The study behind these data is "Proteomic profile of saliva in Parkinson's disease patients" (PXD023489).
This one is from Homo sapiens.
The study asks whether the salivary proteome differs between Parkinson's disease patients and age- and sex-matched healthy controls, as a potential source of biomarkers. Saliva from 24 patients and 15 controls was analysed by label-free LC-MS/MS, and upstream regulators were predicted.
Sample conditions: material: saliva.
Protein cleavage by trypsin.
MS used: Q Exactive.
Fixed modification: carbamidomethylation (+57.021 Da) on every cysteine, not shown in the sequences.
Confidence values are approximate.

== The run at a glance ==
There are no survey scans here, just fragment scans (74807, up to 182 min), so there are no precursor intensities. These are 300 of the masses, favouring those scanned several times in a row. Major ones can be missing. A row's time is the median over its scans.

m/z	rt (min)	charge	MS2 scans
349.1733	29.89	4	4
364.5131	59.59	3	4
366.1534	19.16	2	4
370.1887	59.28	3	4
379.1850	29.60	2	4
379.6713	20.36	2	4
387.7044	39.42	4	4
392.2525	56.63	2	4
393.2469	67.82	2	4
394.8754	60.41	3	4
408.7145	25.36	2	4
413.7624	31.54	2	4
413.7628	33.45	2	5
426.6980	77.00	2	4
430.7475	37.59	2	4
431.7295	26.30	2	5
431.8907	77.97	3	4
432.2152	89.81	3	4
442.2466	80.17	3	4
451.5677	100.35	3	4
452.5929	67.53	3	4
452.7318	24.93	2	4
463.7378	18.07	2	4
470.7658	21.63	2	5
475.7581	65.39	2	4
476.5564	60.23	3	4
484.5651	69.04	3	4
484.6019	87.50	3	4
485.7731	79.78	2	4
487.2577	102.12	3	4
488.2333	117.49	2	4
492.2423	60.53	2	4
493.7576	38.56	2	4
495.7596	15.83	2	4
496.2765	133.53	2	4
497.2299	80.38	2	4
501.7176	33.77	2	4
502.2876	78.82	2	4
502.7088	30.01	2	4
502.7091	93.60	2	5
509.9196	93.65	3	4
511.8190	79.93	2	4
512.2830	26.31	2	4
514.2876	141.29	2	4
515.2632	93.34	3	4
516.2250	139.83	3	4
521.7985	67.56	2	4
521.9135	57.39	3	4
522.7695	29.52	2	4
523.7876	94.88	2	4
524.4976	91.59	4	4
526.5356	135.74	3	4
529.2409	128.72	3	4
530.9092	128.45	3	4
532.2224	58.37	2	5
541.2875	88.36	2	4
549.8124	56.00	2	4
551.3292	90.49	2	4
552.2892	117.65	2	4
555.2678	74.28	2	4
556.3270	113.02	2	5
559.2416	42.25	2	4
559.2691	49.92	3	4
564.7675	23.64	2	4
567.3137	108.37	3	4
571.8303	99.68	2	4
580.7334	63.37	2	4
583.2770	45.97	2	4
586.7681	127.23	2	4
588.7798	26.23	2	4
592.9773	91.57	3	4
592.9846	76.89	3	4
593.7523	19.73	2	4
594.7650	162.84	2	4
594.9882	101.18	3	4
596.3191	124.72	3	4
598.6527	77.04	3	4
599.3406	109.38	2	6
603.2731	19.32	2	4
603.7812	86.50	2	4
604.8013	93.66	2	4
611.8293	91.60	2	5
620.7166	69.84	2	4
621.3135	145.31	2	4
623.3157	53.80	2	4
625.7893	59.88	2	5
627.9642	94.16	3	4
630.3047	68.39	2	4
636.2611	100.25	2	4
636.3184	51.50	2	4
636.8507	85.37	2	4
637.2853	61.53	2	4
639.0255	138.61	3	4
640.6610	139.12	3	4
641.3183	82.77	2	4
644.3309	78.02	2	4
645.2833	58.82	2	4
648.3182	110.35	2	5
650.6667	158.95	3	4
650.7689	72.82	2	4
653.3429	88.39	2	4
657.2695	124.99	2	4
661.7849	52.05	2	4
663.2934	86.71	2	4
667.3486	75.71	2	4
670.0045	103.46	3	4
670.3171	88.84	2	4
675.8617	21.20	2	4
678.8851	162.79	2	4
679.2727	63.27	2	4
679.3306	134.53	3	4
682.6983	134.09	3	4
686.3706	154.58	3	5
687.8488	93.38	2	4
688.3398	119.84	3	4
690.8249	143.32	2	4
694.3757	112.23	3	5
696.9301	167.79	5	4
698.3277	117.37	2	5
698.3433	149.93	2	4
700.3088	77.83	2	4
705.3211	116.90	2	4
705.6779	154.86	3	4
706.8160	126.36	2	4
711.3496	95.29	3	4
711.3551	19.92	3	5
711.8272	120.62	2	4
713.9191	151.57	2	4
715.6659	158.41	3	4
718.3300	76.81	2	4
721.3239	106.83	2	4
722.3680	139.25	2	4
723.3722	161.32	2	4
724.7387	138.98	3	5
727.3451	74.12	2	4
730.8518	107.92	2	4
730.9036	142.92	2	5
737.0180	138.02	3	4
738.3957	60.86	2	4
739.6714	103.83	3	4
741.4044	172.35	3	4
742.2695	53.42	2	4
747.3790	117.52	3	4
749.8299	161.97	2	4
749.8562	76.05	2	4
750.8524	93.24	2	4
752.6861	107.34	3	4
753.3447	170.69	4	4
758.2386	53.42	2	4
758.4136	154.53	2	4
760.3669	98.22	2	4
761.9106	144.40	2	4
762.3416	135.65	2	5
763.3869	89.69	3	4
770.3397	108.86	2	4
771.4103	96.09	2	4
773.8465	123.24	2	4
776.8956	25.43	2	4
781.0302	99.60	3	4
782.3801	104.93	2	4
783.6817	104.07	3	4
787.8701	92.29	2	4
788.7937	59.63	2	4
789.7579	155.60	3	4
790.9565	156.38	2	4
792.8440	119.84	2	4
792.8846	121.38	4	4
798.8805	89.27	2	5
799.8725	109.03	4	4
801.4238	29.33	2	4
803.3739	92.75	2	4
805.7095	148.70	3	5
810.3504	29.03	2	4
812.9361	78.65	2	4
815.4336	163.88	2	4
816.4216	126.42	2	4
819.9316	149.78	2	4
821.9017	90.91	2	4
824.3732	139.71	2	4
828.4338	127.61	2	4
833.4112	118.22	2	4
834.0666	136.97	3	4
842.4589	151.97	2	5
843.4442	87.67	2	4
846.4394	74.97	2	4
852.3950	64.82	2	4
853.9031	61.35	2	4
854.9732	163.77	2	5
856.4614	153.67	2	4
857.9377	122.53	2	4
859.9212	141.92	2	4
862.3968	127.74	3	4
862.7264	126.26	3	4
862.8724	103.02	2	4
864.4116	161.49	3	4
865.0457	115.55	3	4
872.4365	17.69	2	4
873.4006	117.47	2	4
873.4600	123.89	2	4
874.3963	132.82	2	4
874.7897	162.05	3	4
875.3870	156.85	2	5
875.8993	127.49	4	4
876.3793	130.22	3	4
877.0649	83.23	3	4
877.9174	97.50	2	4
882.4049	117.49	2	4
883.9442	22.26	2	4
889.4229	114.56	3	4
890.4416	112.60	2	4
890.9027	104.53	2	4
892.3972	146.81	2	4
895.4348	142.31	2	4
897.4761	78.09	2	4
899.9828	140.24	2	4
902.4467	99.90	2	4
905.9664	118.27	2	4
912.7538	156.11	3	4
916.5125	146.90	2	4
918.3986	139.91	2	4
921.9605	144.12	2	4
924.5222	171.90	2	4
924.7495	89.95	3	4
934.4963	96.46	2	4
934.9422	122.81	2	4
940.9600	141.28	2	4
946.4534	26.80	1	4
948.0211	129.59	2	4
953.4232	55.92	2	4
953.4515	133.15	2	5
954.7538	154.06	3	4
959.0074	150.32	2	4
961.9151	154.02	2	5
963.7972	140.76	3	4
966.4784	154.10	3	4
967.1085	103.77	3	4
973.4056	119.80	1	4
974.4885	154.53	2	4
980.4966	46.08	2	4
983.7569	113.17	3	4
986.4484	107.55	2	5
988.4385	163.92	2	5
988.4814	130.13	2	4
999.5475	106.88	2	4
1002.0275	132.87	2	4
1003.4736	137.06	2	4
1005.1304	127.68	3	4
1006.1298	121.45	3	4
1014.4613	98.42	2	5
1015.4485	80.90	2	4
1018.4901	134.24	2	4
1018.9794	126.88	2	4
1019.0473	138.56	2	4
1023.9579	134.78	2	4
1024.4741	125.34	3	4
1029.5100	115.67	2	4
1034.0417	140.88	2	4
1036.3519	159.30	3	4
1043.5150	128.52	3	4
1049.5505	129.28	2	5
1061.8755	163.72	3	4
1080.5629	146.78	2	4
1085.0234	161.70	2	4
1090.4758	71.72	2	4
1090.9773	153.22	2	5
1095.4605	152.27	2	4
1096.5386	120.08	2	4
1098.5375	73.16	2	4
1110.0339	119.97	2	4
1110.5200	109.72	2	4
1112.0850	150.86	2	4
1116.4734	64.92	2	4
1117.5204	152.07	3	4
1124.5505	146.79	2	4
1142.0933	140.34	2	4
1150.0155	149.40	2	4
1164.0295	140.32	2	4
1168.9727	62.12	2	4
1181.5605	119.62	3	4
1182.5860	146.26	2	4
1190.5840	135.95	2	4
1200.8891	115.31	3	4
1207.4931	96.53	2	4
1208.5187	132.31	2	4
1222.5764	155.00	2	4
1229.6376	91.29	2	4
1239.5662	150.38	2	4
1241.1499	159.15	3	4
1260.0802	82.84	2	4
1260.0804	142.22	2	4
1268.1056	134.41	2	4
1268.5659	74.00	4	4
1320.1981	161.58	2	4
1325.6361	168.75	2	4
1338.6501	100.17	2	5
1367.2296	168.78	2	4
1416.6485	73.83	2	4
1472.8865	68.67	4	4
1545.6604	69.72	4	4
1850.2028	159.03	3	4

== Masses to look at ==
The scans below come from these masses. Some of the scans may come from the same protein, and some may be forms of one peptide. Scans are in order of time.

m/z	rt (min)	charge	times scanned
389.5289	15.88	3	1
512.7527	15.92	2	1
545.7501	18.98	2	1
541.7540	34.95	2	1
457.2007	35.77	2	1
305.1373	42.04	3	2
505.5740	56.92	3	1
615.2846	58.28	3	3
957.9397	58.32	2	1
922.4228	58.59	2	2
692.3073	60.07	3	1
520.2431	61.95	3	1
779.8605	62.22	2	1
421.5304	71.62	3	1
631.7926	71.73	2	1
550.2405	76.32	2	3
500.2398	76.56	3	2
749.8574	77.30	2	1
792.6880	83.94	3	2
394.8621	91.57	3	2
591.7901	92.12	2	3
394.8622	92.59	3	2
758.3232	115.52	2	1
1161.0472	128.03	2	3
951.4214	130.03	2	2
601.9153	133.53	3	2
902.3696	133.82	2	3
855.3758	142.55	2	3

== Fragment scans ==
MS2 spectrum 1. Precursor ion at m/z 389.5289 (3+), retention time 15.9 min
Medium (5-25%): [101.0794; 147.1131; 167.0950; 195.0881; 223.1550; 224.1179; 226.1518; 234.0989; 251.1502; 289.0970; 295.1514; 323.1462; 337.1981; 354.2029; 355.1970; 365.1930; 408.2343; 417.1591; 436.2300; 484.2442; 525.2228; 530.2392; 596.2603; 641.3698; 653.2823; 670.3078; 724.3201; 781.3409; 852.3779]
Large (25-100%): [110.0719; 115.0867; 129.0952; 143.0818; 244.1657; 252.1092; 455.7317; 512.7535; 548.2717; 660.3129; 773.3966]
Shortlist:
  AAGGHLCQQPK - very high, 99%
Source protein: Mucin-5B (MUC5B, Q9HC84)
Assigned peaks:
147.11	y1
244.17	y2
660.31	y5
773.40	y6
455.73	y7++
484.24	y8++
512.75	y9++
548.27	y10++
143.08	b2
355.20	y3-NH3
115.09	a2
195.09	internal GH
223.16	internal HL-CO
251.15	internal HL
252.11	internal GGH
289.10	internal CQ
323.15	internal AGGH
365.19	internal GGHL
530.24	internal LCQQ
110.07	imm H

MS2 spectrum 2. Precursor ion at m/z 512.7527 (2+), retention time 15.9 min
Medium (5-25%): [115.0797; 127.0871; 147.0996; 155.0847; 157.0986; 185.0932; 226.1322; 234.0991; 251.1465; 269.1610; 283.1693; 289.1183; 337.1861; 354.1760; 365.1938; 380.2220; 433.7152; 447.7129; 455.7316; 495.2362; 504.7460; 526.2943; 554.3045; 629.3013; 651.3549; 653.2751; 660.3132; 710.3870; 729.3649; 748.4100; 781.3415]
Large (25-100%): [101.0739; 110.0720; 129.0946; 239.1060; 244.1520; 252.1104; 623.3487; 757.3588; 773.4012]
Relative to scan 1, this peptide measures about 142.07 Da lighter. Shared peaks include that scan's y5, y6 and y7++.
Shortlist:
  GGHLCQQPK - very high, 99%
Source protein: Mucin-5B (MUC5B, Q9HC84)
Assigned peaks:
660.31	y5
773.40	y6
455.73	y7++
252.11	b3
365.19	b4
781.34	b7
234.10	b3-H2O
354.18	internal QQP
110.07	imm H

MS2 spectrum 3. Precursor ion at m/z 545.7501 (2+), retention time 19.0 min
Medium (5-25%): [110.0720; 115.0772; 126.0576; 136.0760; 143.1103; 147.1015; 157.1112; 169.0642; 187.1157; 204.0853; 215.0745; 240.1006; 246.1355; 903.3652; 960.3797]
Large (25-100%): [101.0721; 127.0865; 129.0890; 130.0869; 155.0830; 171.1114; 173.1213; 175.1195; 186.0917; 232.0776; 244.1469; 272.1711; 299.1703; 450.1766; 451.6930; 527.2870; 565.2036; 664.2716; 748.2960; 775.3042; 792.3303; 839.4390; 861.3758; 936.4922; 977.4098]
Shortlist:
  LGQQVDCDR - very high, 99%
Source protein: Mucin-5B (MUC5B, Q9HC84)
Assigned peaks:
175.12	y1
450.18	y3
565.20	y4
664.27	y5
792.33	y6
977.41	y8
171.11	b2
299.17	b3
775.30	y6-NH3
903.37	y7-NH3
451.69	y7-H2O++
960.38	y8-NH3
101.07	imm Q

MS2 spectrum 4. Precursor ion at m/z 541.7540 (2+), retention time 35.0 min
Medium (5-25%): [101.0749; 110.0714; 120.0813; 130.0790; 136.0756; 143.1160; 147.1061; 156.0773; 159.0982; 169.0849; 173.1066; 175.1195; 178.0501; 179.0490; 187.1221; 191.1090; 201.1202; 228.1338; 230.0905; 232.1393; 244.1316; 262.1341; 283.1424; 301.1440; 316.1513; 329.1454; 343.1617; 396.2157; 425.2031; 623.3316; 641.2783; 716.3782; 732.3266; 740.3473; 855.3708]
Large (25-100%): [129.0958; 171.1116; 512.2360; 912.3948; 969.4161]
Shortlist:
  LGGDVESYDK - very high, 99%
Source protein: Mucin-5B (MUC5B, Q9HC84)
Assigned peaks:
425.20	y3
512.24	y4
641.28	y5
740.35	y6
855.37	y7
912.39	y8
969.42	y9
171.11	b2
228.13	b3
343.16	b4
244.13	y2-H2O
143.12	a2
316.15	internal VES
329.15	internal GGDV
136.08	imm Y

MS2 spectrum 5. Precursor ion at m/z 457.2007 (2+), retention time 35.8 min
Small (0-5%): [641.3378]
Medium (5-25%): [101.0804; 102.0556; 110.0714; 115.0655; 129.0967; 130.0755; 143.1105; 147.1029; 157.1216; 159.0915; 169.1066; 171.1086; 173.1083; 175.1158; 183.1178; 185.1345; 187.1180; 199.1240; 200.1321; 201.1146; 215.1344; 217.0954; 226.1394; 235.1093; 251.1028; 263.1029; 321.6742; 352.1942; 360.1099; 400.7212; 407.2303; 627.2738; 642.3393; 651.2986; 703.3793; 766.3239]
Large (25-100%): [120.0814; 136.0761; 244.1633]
Shortlist:
  FDEDYPK - high, 90%
Source protein: Mucin-5B (MUC5B, Q9HC84)
Assigned peaks:
244.16	y2
407.23	y3
651.30	y5
766.32	y6
263.10	b2
235.11	a2
102.06	imm E
120.08	imm F
136.08	imm Y

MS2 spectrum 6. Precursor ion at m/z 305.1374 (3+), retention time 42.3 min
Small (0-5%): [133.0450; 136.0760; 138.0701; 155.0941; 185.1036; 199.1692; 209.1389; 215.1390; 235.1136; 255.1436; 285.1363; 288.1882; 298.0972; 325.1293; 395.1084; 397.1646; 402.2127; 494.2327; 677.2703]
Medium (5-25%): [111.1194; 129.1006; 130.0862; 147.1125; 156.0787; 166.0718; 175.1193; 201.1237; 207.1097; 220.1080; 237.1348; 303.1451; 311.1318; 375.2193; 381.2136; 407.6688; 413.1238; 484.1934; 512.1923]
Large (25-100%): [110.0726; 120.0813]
Shortlist:
  VHCDVHF - very high, 98%
Source protein: Mucin-5B (MUC5B, Q9HC84)
Assigned peaks:
303.15	y2
402.21	y3
677.27	y5
407.67	y6++
237.13	b2
397.16	b3
512.19	b4
285.14	y2-H2O
209.14	a2
484.19	a4
298.10	internal HC
413.12	internal HCD
110.07	imm H
120.08	imm F

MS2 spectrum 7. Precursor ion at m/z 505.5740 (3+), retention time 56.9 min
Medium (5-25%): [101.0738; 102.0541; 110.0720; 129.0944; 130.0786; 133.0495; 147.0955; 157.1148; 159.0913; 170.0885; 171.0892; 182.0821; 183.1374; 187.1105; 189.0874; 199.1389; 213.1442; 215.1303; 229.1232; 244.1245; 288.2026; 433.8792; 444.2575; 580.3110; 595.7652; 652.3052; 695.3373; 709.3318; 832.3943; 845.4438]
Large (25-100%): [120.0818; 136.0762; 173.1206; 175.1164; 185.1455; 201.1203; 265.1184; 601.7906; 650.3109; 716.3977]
Shortlist:
  QSPPLCHDYELR - very high, 99%
Source protein: Mucin-5B (MUC5B, Q9HC84)
Assigned peaks:
175.12	y1
288.20	y2
580.31	y4
695.34	y5
832.39	y6
601.79	y9++
650.31	y10++
433.88	y10+++
102.05	imm E
110.07	imm H
136.08	imm Y

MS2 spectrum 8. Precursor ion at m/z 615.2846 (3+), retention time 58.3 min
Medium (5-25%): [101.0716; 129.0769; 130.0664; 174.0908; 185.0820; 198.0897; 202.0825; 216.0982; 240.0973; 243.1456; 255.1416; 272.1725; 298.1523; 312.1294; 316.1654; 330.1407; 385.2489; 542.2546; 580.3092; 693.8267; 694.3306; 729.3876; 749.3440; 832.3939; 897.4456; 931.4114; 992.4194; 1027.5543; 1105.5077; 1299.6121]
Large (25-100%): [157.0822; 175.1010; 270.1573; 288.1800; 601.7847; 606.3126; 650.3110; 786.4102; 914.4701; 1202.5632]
Against scan 7, this peptide measures about 329.13 Da heavier. Shared peaks include that scan's y4, y6, y9++ and y10++.
Shortlist:
  NSQQSPPLCHDYELR - very high, 99%
Source protein: Mucin-5B (MUC5B, Q9HC84)
Assigned peaks:
580.31	y4
832.39	y6
992.42	y7
1105.51	y8
1202.56	y9
601.78	y9++
1299.61	y10
650.31	y10++
693.83	y11++
202.08	b2
330.14	b3
749.34	y12-NH3++
312.13	b3-H2O
101.07	imm Q
694.33	y11++ 13C

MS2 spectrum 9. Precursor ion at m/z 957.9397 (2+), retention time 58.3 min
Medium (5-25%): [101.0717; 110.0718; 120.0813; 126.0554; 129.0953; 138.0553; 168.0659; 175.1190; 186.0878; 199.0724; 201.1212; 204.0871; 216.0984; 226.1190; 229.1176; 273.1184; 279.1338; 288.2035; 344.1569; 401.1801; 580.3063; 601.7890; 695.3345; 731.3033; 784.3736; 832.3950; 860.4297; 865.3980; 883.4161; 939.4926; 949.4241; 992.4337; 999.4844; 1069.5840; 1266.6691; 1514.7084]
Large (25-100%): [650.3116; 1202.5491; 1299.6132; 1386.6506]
Against scan 8, this peptide measures about 71.03 Da heavier. The peaks in common include that scan's y4, y6, y7, y9, y9++, y10 and y10++. Shifted by that mass: that scan's b2 to 273.12 (b3 here), b3 to 401.18 (b4 here).
Shortlist:
  ANSQQSPPLCHDYELR - very high, 99%
Source protein: Mucin-5B (MUC5B, Q9HC84)
Assigned peaks:
175.12	y1
288.20	y2
580.31	y4
695.33	y5
832.40	y6
992.43	y7
1202.55	y9
601.79	y9++
1299.61	y10
650.31	y10++
1386.65	y11
1514.71	y12
865.40	y14++
186.09	b2
273.12	b3
401.18	b4
949.42	prec-NH3++
216.10	internal SQ
344.16	internal SQQ
101.07	imm Q
110.07	imm H

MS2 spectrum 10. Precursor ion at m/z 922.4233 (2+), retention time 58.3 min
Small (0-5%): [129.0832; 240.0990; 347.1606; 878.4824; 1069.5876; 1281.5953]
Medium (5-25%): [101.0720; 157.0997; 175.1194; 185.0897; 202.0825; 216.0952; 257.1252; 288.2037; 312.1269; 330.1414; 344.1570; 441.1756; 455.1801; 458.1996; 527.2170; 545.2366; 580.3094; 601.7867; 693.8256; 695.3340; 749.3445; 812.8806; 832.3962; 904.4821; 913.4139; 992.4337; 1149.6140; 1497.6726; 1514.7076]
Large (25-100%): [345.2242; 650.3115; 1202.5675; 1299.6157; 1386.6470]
The same neutral mass as scan 8, in a different charge state and at about the same time. Recurring here: that scan's y4, y6, y7, y9, y9++, y10, y10++ and y11++.
Shortlist:
  NSQQSPPLCHDYELR - very high, 99%
Source protein: Mucin-5B (MUC5B, Q9HC84)
Assigned peaks:
175.12	y1
288.20	y2
580.31	y4
695.33	y5
832.40	y6
992.43	y7
1202.57	y9
601.79	y9++
1299.62	y10
650.31	y10++
1386.65	y11
693.83	y11++
1514.71	y12
202.08	b2
330.14	b3
458.20	b4
545.24	b5
1281.60	y10-H2O
1497.67	y12-NH3
749.34	y12-NH3++
812.88	y13-H2O++
312.13	b3-H2O
441.18	b4-NH3
527.22	b5-H2O
913.41	prec-H2O++
257.13	internal QQ
344.16	internal SQQ
101.07	imm Q

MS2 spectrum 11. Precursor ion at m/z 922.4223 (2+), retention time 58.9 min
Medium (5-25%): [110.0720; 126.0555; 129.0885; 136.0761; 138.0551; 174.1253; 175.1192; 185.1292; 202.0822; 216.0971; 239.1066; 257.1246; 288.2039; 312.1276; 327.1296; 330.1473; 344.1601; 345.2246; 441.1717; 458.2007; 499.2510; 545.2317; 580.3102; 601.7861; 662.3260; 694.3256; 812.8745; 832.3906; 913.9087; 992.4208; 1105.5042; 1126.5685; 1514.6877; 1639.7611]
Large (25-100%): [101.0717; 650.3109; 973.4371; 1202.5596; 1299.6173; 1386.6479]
Same neutral mass as scan 8, in a different charge state. Shared peaks include scan 8's y4, y6, y7, y8, y9, y9++, y10 and y10++.
Shortlist:
  NSQQSPPLCHDYELR - very high, 99%
Source protein: Mucin-5B (MUC5B, Q9HC84)
Assigned peaks:
175.12	y1
288.20	y2
580.31	y4
832.39	y6
992.42	y7
1105.50	y8
1202.56	y9
601.79	y9++
1299.62	y10
650.31	y10++
1386.65	y11
1514.69	y12
202.08	b2
458.20	b4
545.23	b5
812.87	y13-H2O++
312.13	b3-H2O
441.17	b4-NH3
913.91	prec-NH3++
216.10	internal SQ
257.12	internal QQ
101.07	imm Q
110.07	imm H
136.08	imm Y

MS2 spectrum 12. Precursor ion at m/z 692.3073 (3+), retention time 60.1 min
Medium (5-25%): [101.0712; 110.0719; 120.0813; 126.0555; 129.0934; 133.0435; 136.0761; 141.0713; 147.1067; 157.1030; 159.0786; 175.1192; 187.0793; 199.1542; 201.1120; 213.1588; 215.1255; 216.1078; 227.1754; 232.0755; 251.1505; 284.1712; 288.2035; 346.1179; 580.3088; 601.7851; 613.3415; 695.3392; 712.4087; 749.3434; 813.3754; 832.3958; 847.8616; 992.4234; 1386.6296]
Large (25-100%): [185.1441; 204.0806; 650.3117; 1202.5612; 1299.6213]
Against scan 9, this peptide measures about 160.04 Da heavier. The peaks in common include scan 9's y4, y5, y6, y7, y9, y9++, y10 and y10++. Moved by the same mass: scan 9's b2 to 346.12 (b3 here).
Shortlist:
  CANSQQSPPLCHDYELR - very high, 99%
Source protein: Mucin-5B (MUC5B, Q9HC84)
Assigned peaks:
175.12	y1
288.20	y2
580.31	y4
695.34	y5
832.40	y6
992.42	y7
1202.56	y9
601.79	y9++
1299.62	y10
650.31	y10++
232.08	b2
346.12	b3
749.34	y12-NH3++
813.38	y13-NH3++
133.04	a1
204.08	a2
101.07	imm Q
110.07	imm H
136.08	imm Y

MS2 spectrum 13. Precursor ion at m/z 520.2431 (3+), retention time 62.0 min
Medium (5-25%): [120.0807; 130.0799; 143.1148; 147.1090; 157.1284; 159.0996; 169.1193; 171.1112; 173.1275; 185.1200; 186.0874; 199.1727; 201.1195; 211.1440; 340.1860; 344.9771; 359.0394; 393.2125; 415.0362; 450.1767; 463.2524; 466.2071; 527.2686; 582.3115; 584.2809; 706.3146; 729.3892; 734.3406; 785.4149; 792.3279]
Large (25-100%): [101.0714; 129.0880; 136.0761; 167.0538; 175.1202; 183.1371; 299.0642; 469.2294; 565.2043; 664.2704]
Compared with scan 3, the neutral mass is about 468.22 Da heavier. The peaks in common include that scan's y1, y3, y4, y5 and y6.
Shortlist:
  PLEELGQQVDCDR - very high, 99%
Source protein: Mucin-5B (MUC5B, Q9HC84)
Assigned peaks:
175.12	y1
450.18	y3
565.20	y4
664.27	y5
792.33	y6
211.14	b2
340.19	b3
469.23	b4
582.31	b5
101.07	imm Q

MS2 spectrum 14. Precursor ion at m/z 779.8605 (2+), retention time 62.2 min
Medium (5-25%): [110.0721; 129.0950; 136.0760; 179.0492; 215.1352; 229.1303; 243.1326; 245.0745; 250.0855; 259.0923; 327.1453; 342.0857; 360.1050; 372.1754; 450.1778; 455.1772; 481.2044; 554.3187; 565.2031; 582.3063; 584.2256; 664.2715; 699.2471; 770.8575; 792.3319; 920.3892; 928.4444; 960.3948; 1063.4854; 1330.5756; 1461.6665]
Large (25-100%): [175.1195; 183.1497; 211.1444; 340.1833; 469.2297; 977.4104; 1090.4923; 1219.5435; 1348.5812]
Same neutral mass as scan 13, at another charge and at about the same time. Shared peaks include that scan's b2, b3, b4, y1, y3, y4, y5 and y6.
Shortlist:
  PLEELGQQVDCDR - very high, 99%
Source protein: Mucin-5B (MUC5B, Q9HC84)
Assigned peaks:
175.12	y1
450.18	y3
565.20	y4
664.27	y5
792.33	y6
920.39	y7
977.41	y8
1090.49	y9
1219.54	y10
1348.58	y11
1461.67	y12
211.14	b2
340.18	b3
469.23	b4
960.39	y8-NH3
1330.58	y11-H2O
183.15	a2
770.86	prec-H2O++
243.13	internal LE
259.09	internal EE
372.18	internal LEE

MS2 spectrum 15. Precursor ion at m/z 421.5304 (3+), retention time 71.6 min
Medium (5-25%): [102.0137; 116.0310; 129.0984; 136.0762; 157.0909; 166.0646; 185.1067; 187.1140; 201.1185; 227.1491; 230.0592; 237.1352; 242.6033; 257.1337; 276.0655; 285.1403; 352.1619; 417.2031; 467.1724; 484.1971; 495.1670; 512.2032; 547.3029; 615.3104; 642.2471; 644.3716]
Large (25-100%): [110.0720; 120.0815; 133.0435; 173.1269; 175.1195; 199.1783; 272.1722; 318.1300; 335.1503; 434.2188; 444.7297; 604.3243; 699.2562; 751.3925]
Shortlist:
  CDVHFGLVCR - very high, 99%
Source protein: Mucin-5B (MUC5B, Q9HC84)
Assigned peaks:
175.12	y1
335.15	y2
434.22	y3
547.30	y4
604.32	y5
751.39	y6
444.73	y7++
276.07	b2
133.04	a1
237.14	internal VH
352.16	internal DVH
110.07	imm H
120.08	imm F

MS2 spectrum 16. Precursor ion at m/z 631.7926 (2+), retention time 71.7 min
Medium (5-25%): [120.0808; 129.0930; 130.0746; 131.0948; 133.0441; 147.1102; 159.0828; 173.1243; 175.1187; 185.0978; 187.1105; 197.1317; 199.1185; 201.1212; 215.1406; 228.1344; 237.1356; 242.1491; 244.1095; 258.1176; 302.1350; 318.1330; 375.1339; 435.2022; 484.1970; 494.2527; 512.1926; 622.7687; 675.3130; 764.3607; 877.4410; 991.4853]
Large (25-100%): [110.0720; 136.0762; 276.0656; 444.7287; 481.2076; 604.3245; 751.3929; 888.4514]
Same neutral mass as scan 15, at another charge and at about the same time. Recurring here: that scan's b2, y1, y5, y6 and y7++.
Shortlist:
  CDVHFGLVCR - very high, 99%
Source protein: Mucin-5B (MUC5B, Q9HC84)
Assigned peaks:
175.12	y1
604.32	y5
751.39	y6
888.45	y7
444.73	y7++
276.07	b2
375.13	b3
512.19	b4
133.04	a1
484.20	a4
237.14	internal VH
110.07	imm H
120.08	imm F

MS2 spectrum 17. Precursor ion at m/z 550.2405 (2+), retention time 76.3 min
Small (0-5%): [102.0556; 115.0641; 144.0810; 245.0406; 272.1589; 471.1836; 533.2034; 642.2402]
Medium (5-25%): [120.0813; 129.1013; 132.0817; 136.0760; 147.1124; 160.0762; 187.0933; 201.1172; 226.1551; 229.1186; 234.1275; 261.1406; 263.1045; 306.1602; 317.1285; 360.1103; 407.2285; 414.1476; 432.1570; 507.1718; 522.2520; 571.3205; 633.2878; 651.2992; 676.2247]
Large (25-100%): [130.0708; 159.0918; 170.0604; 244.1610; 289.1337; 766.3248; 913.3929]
Relative to scan 5, the neutral mass is about 186.08 Da heavier. The peaks in common include scan 5's y3, y5 and y6.
Shortlist:
  WFDEDYPK - very high, 99%
Source protein: Mucin-5B (MUC5B, Q9HC84)
Assigned peaks:
147.11	y1
407.23	y3
522.25	y4
651.30	y5
766.32	y6
913.39	y7
129.10	y1-H2O
226.16	y2-H2O
633.29	y5-H2O
306.16	a2
263.10	internal FD
507.17	internal FDED
102.06	imm E
120.08	imm F
136.08	imm Y
159.09	imm W

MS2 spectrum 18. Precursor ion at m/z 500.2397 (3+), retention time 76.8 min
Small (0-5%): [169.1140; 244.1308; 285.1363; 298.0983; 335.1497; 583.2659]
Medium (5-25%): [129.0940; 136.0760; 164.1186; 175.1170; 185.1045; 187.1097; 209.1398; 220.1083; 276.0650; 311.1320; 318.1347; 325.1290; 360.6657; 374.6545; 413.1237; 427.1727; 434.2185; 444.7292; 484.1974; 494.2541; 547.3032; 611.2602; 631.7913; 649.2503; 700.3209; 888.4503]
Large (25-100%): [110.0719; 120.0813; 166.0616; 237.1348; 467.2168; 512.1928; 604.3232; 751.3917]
Relative to scan 16, this peptide measures about 236.13 Da heavier. The peaks in common include that scan's y1, y5, y6, y7 and y7++. Shifted by that mass: scan 16's b2 to 512.19 (b4 here), b3 to 611.26 (b5 here).
Shortlist:
  VHCDVHFGLVCR - very high, 99%
Source protein: Mucin-5B (MUC5B, Q9HC84)
Assigned peaks:
175.12	y1
335.15	y2
434.22	y3
547.30	y4
604.32	y5
751.39	y6
888.45	y7
444.73	y7++
631.79	y10++
700.32	y11++
467.22	y11+++
237.13	b2
512.19	b4
611.26	b5
209.14	a2
484.20	a4
583.27	a5
276.07	internal CD
285.14	internal HF
298.10	internal HC
413.12	internal HCD
110.07	imm H
120.08	imm F

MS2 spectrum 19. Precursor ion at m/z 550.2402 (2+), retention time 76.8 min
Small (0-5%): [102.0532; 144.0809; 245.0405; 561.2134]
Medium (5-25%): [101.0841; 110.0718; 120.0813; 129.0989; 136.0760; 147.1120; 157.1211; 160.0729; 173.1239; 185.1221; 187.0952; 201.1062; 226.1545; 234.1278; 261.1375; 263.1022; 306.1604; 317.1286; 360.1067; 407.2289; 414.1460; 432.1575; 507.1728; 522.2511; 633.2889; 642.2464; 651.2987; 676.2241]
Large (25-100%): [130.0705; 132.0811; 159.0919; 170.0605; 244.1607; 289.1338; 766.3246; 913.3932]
Same precursor as scan 17. Recurring here: scan 17's y1, y3, y4, y5, y6 and y7.
Shortlist:
  WFDEDYPK - very high, 99%
Source protein: Mucin-5B (MUC5B, Q9HC84)
Assigned peaks:
147.11	y1
407.23	y3
522.25	y4
651.30	y5
766.32	y6
913.39	y7
226.15	y2-H2O
633.29	y5-H2O
306.16	a2
263.10	internal FD
507.17	internal FDED
120.08	imm F
136.08	imm Y
159.09	imm W

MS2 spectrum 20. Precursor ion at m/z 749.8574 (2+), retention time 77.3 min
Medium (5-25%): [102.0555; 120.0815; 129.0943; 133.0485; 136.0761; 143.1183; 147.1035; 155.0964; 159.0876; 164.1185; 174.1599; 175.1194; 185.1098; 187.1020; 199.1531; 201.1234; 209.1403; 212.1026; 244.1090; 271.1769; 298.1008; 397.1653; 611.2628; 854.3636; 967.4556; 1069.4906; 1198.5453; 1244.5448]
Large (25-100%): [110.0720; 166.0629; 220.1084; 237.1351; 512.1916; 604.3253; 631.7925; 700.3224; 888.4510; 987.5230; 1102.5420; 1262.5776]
The same neutral mass as scan 18, at another charge and at about the same time. The peaks in common include scan 18's b2, b4, b5, y1, y5, y7, y10++ and y11++.
Shortlist:
  VHCDVHFGLVCR - very high, 99%
Source protein: Mucin-5B (MUC5B, Q9HC84)
Assigned peaks:
175.12	y1
604.33	y5
888.45	y7
987.52	y8
1102.54	y9
1262.58	y10
631.79	y10++
700.32	y11++
237.14	b2
397.17	b3
512.19	b4
611.26	b5
209.14	a2
110.07	imm H
120.08	imm F

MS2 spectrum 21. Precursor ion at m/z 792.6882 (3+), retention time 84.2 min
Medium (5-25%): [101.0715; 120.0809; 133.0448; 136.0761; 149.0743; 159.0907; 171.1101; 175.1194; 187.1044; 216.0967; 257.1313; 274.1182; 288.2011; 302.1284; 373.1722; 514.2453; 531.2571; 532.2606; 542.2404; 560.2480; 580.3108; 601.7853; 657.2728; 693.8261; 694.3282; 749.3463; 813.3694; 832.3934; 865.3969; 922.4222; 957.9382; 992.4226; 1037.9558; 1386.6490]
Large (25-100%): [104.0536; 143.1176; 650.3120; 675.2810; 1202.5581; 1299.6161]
Against scan 12, the neutral mass is about 301.14 Da heavier. Shared peaks include that scan's y2, y4, y6, y7, y9, y9++, y10 and y10++.
Shortlist:
  GLMCANSQQSPPLCHDYELR - very high, 99%
Source protein: Mucin-5B (MUC5B, Q9HC84)
Assigned peaks:
175.12	y1
288.20	y2
580.31	y4
832.39	y6
992.42	y7
1202.56	y9
601.79	y9++
1299.62	y10
650.31	y10++
1386.65	y11
693.83	y11++
865.40	y14++
922.42	y15++
957.94	y16++
1037.96	y17++
171.11	b2
749.35	y12-NH3++
813.37	y13-NH3++
143.12	a2
216.10	internal SQ
101.07	imm Q
104.05	imm M
136.08	imm Y
694.33	y11++ 13C

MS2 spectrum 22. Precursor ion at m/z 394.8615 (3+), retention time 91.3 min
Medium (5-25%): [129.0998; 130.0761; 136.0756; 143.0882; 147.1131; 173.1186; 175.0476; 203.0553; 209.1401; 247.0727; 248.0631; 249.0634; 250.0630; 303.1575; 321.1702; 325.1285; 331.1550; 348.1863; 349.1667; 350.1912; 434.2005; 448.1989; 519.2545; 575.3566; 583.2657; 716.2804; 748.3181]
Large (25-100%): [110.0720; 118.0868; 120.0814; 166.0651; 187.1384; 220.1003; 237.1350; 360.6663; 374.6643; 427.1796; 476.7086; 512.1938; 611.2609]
Against scan 18, the neutral mass is about 316.13 Da lighter. Recurring here: that scan's b2, b4 and b5. Moved by the same mass: that scan's y3 to 118.09 (y1 here).
Shortlist:
  VHCDVHFGLV - very high, 99%
Source protein: Mucin-5B (MUC5B, Q9HC84)
Assigned peaks:
118.09	y1
237.14	b2
512.19	b4
611.26	b5
748.32	b6
374.66	b6++
448.20	b7++
476.71	b8++
209.14	a2
583.27	a5
110.07	imm H
120.08	imm F

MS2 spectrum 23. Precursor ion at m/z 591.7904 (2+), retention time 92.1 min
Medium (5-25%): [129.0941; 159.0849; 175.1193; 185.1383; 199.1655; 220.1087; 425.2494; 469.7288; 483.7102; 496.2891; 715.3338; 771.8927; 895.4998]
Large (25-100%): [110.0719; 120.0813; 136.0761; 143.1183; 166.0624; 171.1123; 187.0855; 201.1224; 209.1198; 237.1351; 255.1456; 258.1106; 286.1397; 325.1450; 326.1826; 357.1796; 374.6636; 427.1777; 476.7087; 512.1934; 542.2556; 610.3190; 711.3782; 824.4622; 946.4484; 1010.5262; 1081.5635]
The same neutral mass as scan 22, at another charge. Shared peaks include that scan's b2, b4, b6++ and b8++.
Shortlist:
  VHCDVHFGLV - very high, 99%
Source protein: Mucin-5B (MUC5B, Q9HC84)
Assigned peaks:
946.45	y8
542.26	y9++
237.14	b2
512.19	b4
374.66	b6++
476.71	b8++
110.07	imm H
120.08	imm F

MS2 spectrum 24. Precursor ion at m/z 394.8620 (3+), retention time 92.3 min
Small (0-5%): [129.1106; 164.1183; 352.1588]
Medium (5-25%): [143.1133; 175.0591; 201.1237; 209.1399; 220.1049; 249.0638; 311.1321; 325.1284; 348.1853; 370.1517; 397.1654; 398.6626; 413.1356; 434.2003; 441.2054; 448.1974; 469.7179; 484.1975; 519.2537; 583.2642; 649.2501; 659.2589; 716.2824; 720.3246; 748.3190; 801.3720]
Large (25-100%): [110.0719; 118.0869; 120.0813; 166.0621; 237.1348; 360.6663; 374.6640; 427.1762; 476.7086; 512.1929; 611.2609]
Same precursor as scan 22. Shared peaks include scan 22's b2, b4, b5, b6, b6++, b7++, b8++ and y1.
Shortlist:
  VHCDVHFGLV - very high, 99%
Source protein: Mucin-5B (MUC5B, Q9HC84)
Assigned peaks:
118.09	y1
237.13	b2
397.17	b3
512.19	b4
611.26	b5
748.32	b6
374.66	b6++
448.20	b7++
476.71	b8++
209.14	a2
484.20	a4
583.26	a5
720.32	a6
352.16	internal DVH
110.07	imm H
120.08	imm F

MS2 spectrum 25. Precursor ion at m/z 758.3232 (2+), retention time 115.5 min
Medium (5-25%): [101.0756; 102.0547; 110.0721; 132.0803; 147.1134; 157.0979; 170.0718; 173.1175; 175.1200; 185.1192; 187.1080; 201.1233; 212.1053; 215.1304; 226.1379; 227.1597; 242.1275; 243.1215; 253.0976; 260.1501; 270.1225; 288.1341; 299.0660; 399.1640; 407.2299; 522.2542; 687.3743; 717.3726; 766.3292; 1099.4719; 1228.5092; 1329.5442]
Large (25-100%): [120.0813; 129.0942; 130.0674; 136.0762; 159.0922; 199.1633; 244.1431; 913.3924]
Against scan 17, this peptide measures about 416.17 Da heavier. Recurring here: that scan's y1, y3, y4, y6 and y7.
Shortlist:
  WTEWFDEDYPK - very high, 99%
Source protein: Mucin-5B (MUC5B, Q9HC84)
Assigned peaks:
147.11	y1
407.23	y3
522.25	y4
766.33	y6
913.39	y7
1099.47	y8
1228.51	y9
1329.54	y10
288.13	b2
270.12	b2-H2O
399.16	b3-H2O
102.05	imm E
120.08	imm F
136.08	imm Y
159.09	imm W

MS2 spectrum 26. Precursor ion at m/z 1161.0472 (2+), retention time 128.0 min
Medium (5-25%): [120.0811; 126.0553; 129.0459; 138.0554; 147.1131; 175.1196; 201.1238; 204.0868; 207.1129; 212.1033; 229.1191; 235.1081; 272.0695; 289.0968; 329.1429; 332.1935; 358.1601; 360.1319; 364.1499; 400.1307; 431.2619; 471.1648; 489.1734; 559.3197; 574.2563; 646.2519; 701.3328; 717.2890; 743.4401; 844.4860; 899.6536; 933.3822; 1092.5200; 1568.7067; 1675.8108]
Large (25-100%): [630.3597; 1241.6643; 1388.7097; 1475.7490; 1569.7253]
Shortlist:
  DIECQAESFPNWTLAQVGQK - very high, 99%
Source protein: Mucin-5B (MUC5B, Q9HC84)
Assigned peaks:
147.11	y1
332.19	y3
431.26	y4
559.32	y5
630.36	y6
743.44	y7
844.49	y8
1241.66	y11
1475.75	y13
229.12	b2
358.16	b3
646.25	b5
717.29	b6
201.12	a2
207.11	internal SF-CO
212.10	internal PN
235.11	internal SF
289.10	internal CQ
329.14	internal QAE
360.13	internal CQA
364.15	internal ESF
489.17	internal ECQA
120.08	imm F

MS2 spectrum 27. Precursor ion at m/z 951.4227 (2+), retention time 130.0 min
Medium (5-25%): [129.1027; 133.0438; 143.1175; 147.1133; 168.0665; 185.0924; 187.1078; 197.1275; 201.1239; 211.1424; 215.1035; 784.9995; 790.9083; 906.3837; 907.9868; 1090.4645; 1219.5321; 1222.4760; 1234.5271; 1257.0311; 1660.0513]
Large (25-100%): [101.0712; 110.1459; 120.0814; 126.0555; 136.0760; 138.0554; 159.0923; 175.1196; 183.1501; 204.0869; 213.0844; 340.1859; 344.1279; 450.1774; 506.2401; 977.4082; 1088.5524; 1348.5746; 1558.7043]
Compared with scan 14, this peptide measures about 343.12 Da heavier. Recurring here: that scan's y1, y3, y8, y10 and y11.
Shortlist:
  PDMPLEELGQQVDCDR - high, 90%
Source protein: Mucin-5B (MUC5B, Q9HC84)
Assigned peaks:
175.12	y1
450.18	y3
977.41	y8
1219.53	y10
1348.57	y11
1558.70	y13
213.08	b2
344.13	b3
185.09	a2
340.19	internal PLE
101.07	imm Q
133.04	imm C(cam)

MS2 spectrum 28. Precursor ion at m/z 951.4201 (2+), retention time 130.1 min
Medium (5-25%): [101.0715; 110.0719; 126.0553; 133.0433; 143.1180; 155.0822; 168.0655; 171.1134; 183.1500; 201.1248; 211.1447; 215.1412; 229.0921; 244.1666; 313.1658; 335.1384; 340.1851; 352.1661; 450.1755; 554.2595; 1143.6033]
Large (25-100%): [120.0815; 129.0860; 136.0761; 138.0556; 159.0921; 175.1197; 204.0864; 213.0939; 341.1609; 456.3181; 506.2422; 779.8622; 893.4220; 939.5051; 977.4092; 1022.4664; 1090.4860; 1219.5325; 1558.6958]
The same precursor as scan 27 and at about the same time. Recurring here: scan 27's y1, y3, y8, y10 and y13.
Shortlist:
  PDMPLEELGQQVDCDR - high, 90%
Source protein: Mucin-5B (MUC5B, Q9HC84)
Assigned peaks:
175.12	y1
450.18	y3
977.41	y8
1090.49	y9
1219.53	y10
1558.70	y13
779.86	y13++
554.26	b5
340.19	internal PLE
101.07	imm Q
133.04	imm C(cam)

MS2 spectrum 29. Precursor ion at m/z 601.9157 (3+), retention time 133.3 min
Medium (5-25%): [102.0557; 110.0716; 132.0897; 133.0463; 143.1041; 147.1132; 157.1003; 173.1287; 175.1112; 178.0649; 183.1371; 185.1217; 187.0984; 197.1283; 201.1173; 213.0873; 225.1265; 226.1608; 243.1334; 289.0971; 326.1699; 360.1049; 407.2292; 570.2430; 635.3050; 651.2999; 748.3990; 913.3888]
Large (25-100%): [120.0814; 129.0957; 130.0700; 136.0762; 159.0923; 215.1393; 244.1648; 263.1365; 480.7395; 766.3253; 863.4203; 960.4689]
Relative to scan 25, the neutral mass is about 288.09 Da heavier. Recurring here: that scan's y1, y3, y6 and y7.
Shortlist:
  CQWTEWFDEDYPK - very high, 99%
Source protein: Mucin-5B (MUC5B, Q9HC84)
Assigned peaks:
147.11	y1
244.16	y2
407.23	y3
651.30	y5
766.33	y6
913.39	y7
289.10	b2
360.10	internal DED
102.06	imm E
120.08	imm F
136.08	imm Y
159.09	imm W

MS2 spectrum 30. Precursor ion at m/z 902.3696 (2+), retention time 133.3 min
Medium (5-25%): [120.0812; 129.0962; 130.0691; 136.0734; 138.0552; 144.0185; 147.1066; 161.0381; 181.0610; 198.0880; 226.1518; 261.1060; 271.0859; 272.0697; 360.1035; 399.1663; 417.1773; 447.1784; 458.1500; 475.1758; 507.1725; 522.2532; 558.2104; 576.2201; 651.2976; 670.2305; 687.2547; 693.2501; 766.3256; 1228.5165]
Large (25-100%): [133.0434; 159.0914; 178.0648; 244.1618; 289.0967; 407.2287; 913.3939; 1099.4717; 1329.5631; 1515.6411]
Same neutral mass as scan 29, at another charge and at about the same time. The peaks in common include that scan's b2, y3, y5, y6 and y7.
Shortlist:
  CQWTEWFDEDYPK - very high, 99%
Source protein: Mucin-5B (MUC5B, Q9HC84)
Assigned peaks:
407.23	y3
522.25	y4
651.30	y5
766.33	y6
913.39	y7
1099.47	y8
1228.52	y9
1329.56	y10
1515.64	y11
289.10	b2
475.18	b3
576.22	b4
271.09	b2-H2O
272.07	b2-NH3
458.15	b3-NH3
558.21	b4-H2O
687.25	b5-H2O
133.04	a1
447.18	a3
360.10	internal DED
399.17	internal WTE-H2O
417.18	internal WTE
507.17	internal FDED
120.08	imm F
136.07	imm Y
159.09	imm W

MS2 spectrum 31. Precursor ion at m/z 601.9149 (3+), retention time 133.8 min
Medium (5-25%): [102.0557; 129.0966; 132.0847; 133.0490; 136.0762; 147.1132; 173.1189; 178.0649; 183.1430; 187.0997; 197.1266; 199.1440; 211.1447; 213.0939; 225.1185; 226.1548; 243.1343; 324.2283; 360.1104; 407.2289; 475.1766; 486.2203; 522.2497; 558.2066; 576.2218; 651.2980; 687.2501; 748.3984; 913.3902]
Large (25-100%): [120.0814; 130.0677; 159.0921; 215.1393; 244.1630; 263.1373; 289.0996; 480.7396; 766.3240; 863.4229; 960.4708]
The same neutral mass as scan 30, at another charge and at about the same time. Recurring here: that scan's b2, b3, b4, y3, y4, y5, y6 and y7.
Shortlist:
  CQWTEWFDEDYPK - very high, 99%
Source protein: Mucin-5B (MUC5B, Q9HC84)
Assigned peaks:
147.11	y1
244.16	y2
407.23	y3
522.25	y4
651.30	y5
766.32	y6
913.39	y7
289.10	b2
475.18	b3
576.22	b4
226.15	y2-H2O
558.21	b4-H2O
687.25	b5-H2O
102.06	imm E
120.08	imm F
136.08	imm Y
159.09	imm W

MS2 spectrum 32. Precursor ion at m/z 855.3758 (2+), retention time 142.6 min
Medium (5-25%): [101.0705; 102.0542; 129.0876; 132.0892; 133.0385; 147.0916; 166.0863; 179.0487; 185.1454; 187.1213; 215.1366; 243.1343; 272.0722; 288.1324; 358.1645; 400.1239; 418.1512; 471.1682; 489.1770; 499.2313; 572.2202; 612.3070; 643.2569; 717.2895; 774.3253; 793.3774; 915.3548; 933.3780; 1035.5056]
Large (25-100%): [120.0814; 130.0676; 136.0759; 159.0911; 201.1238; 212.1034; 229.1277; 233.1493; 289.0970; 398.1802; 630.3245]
Against scan 26, this peptide measures about 611.34 Da lighter. Shared peaks include that scan's b3 and b6. Shifted by that mass: scan 26's y8 to 233.15 (y2 here), y11 to 630.32 (y5 here).
Shortlist:
  DIECQAESFPNWTL - high, 85%
  something else - very low, 15%
Source protein: Mucin-5B (MUC5B, Q9HC84)
Assigned peaks:
233.15	y2
630.32	y5
358.16	b3
717.29	b6
933.38	b8
215.14	y2-H2O
612.31	y5-H2O
915.35	b8-H2O
201.12	a2
212.10	internal PN
243.13	internal IE
289.10	internal CQ
398.18	internal PNW
489.18	internal ECQA
499.23	internal PNWT
101.07	imm Q
102.05	imm E
120.08	imm F
159.09	imm W

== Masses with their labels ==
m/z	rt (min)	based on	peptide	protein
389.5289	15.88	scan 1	AAGGHLCQQPK	MUC5B
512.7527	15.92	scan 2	GGHLCQQPK	MUC5B
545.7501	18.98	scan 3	LGQQVDCDR	MUC5B
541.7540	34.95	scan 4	LGGDVESYDK	MUC5B
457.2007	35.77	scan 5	FDEDYPK	MUC5B
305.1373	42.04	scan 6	VHCDVHF	MUC5B
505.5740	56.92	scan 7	QSPPLCHDYELR	MUC5B
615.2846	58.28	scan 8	NSQQSPPLCHDYELR	MUC5B
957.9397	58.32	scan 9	ANSQQSPPLCHDYELR	MUC5B
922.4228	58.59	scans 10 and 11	NSQQSPPLCHDYELR	MUC5B
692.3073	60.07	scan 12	CANSQQSPPLCHDYELR	MUC5B
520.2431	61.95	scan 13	PLEELGQQVDCDR	MUC5B
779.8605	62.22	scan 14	PLEELGQQVDCDR	MUC5B
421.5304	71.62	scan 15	CDVHFGLVCR	MUC5B
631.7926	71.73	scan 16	CDVHFGLVCR	MUC5B
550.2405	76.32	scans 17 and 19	WFDEDYPK	MUC5B
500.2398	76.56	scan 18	VHCDVHFGLVCR	MUC5B
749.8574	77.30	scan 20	VHCDVHFGLVCR	MUC5B
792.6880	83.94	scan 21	GLMCANSQQSPPLCHDYELR	MUC5B
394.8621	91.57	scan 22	VHCDVHFGLV	MUC5B
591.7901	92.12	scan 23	VHCDVHFGLV	MUC5B
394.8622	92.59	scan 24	VHCDVHFGLV	MUC5B
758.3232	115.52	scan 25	WTEWFDEDYPK	MUC5B
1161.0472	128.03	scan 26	DIECQAESFPNWTLAQVGQK	MUC5B
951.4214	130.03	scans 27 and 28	PDMPLEELGQQVDCDR	MUC5B
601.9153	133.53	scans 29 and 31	CQWTEWFDEDYPK	MUC5B
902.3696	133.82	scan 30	CQWTEWFDEDYPK	MUC5B
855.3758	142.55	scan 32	DIECQAESFPNWTL	MUC5B

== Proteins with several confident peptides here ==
- Scans 1, 2, 3, 4, 5, 6, 7, 8, 9, 10, 11, 12, 13, 14, 15, 16, 17, 18, 19, 20, 21, 22, 23, 24, 25, 26, 27, 28, 29, 30, 31 and 32: 21 peptides of Mucin-5B (MUC5B, Q9HC84). These scans cover residues 1386-1401, 1404-1423, 1507-1519, 1523-1532 and 1535-1577 of its 5762 residues.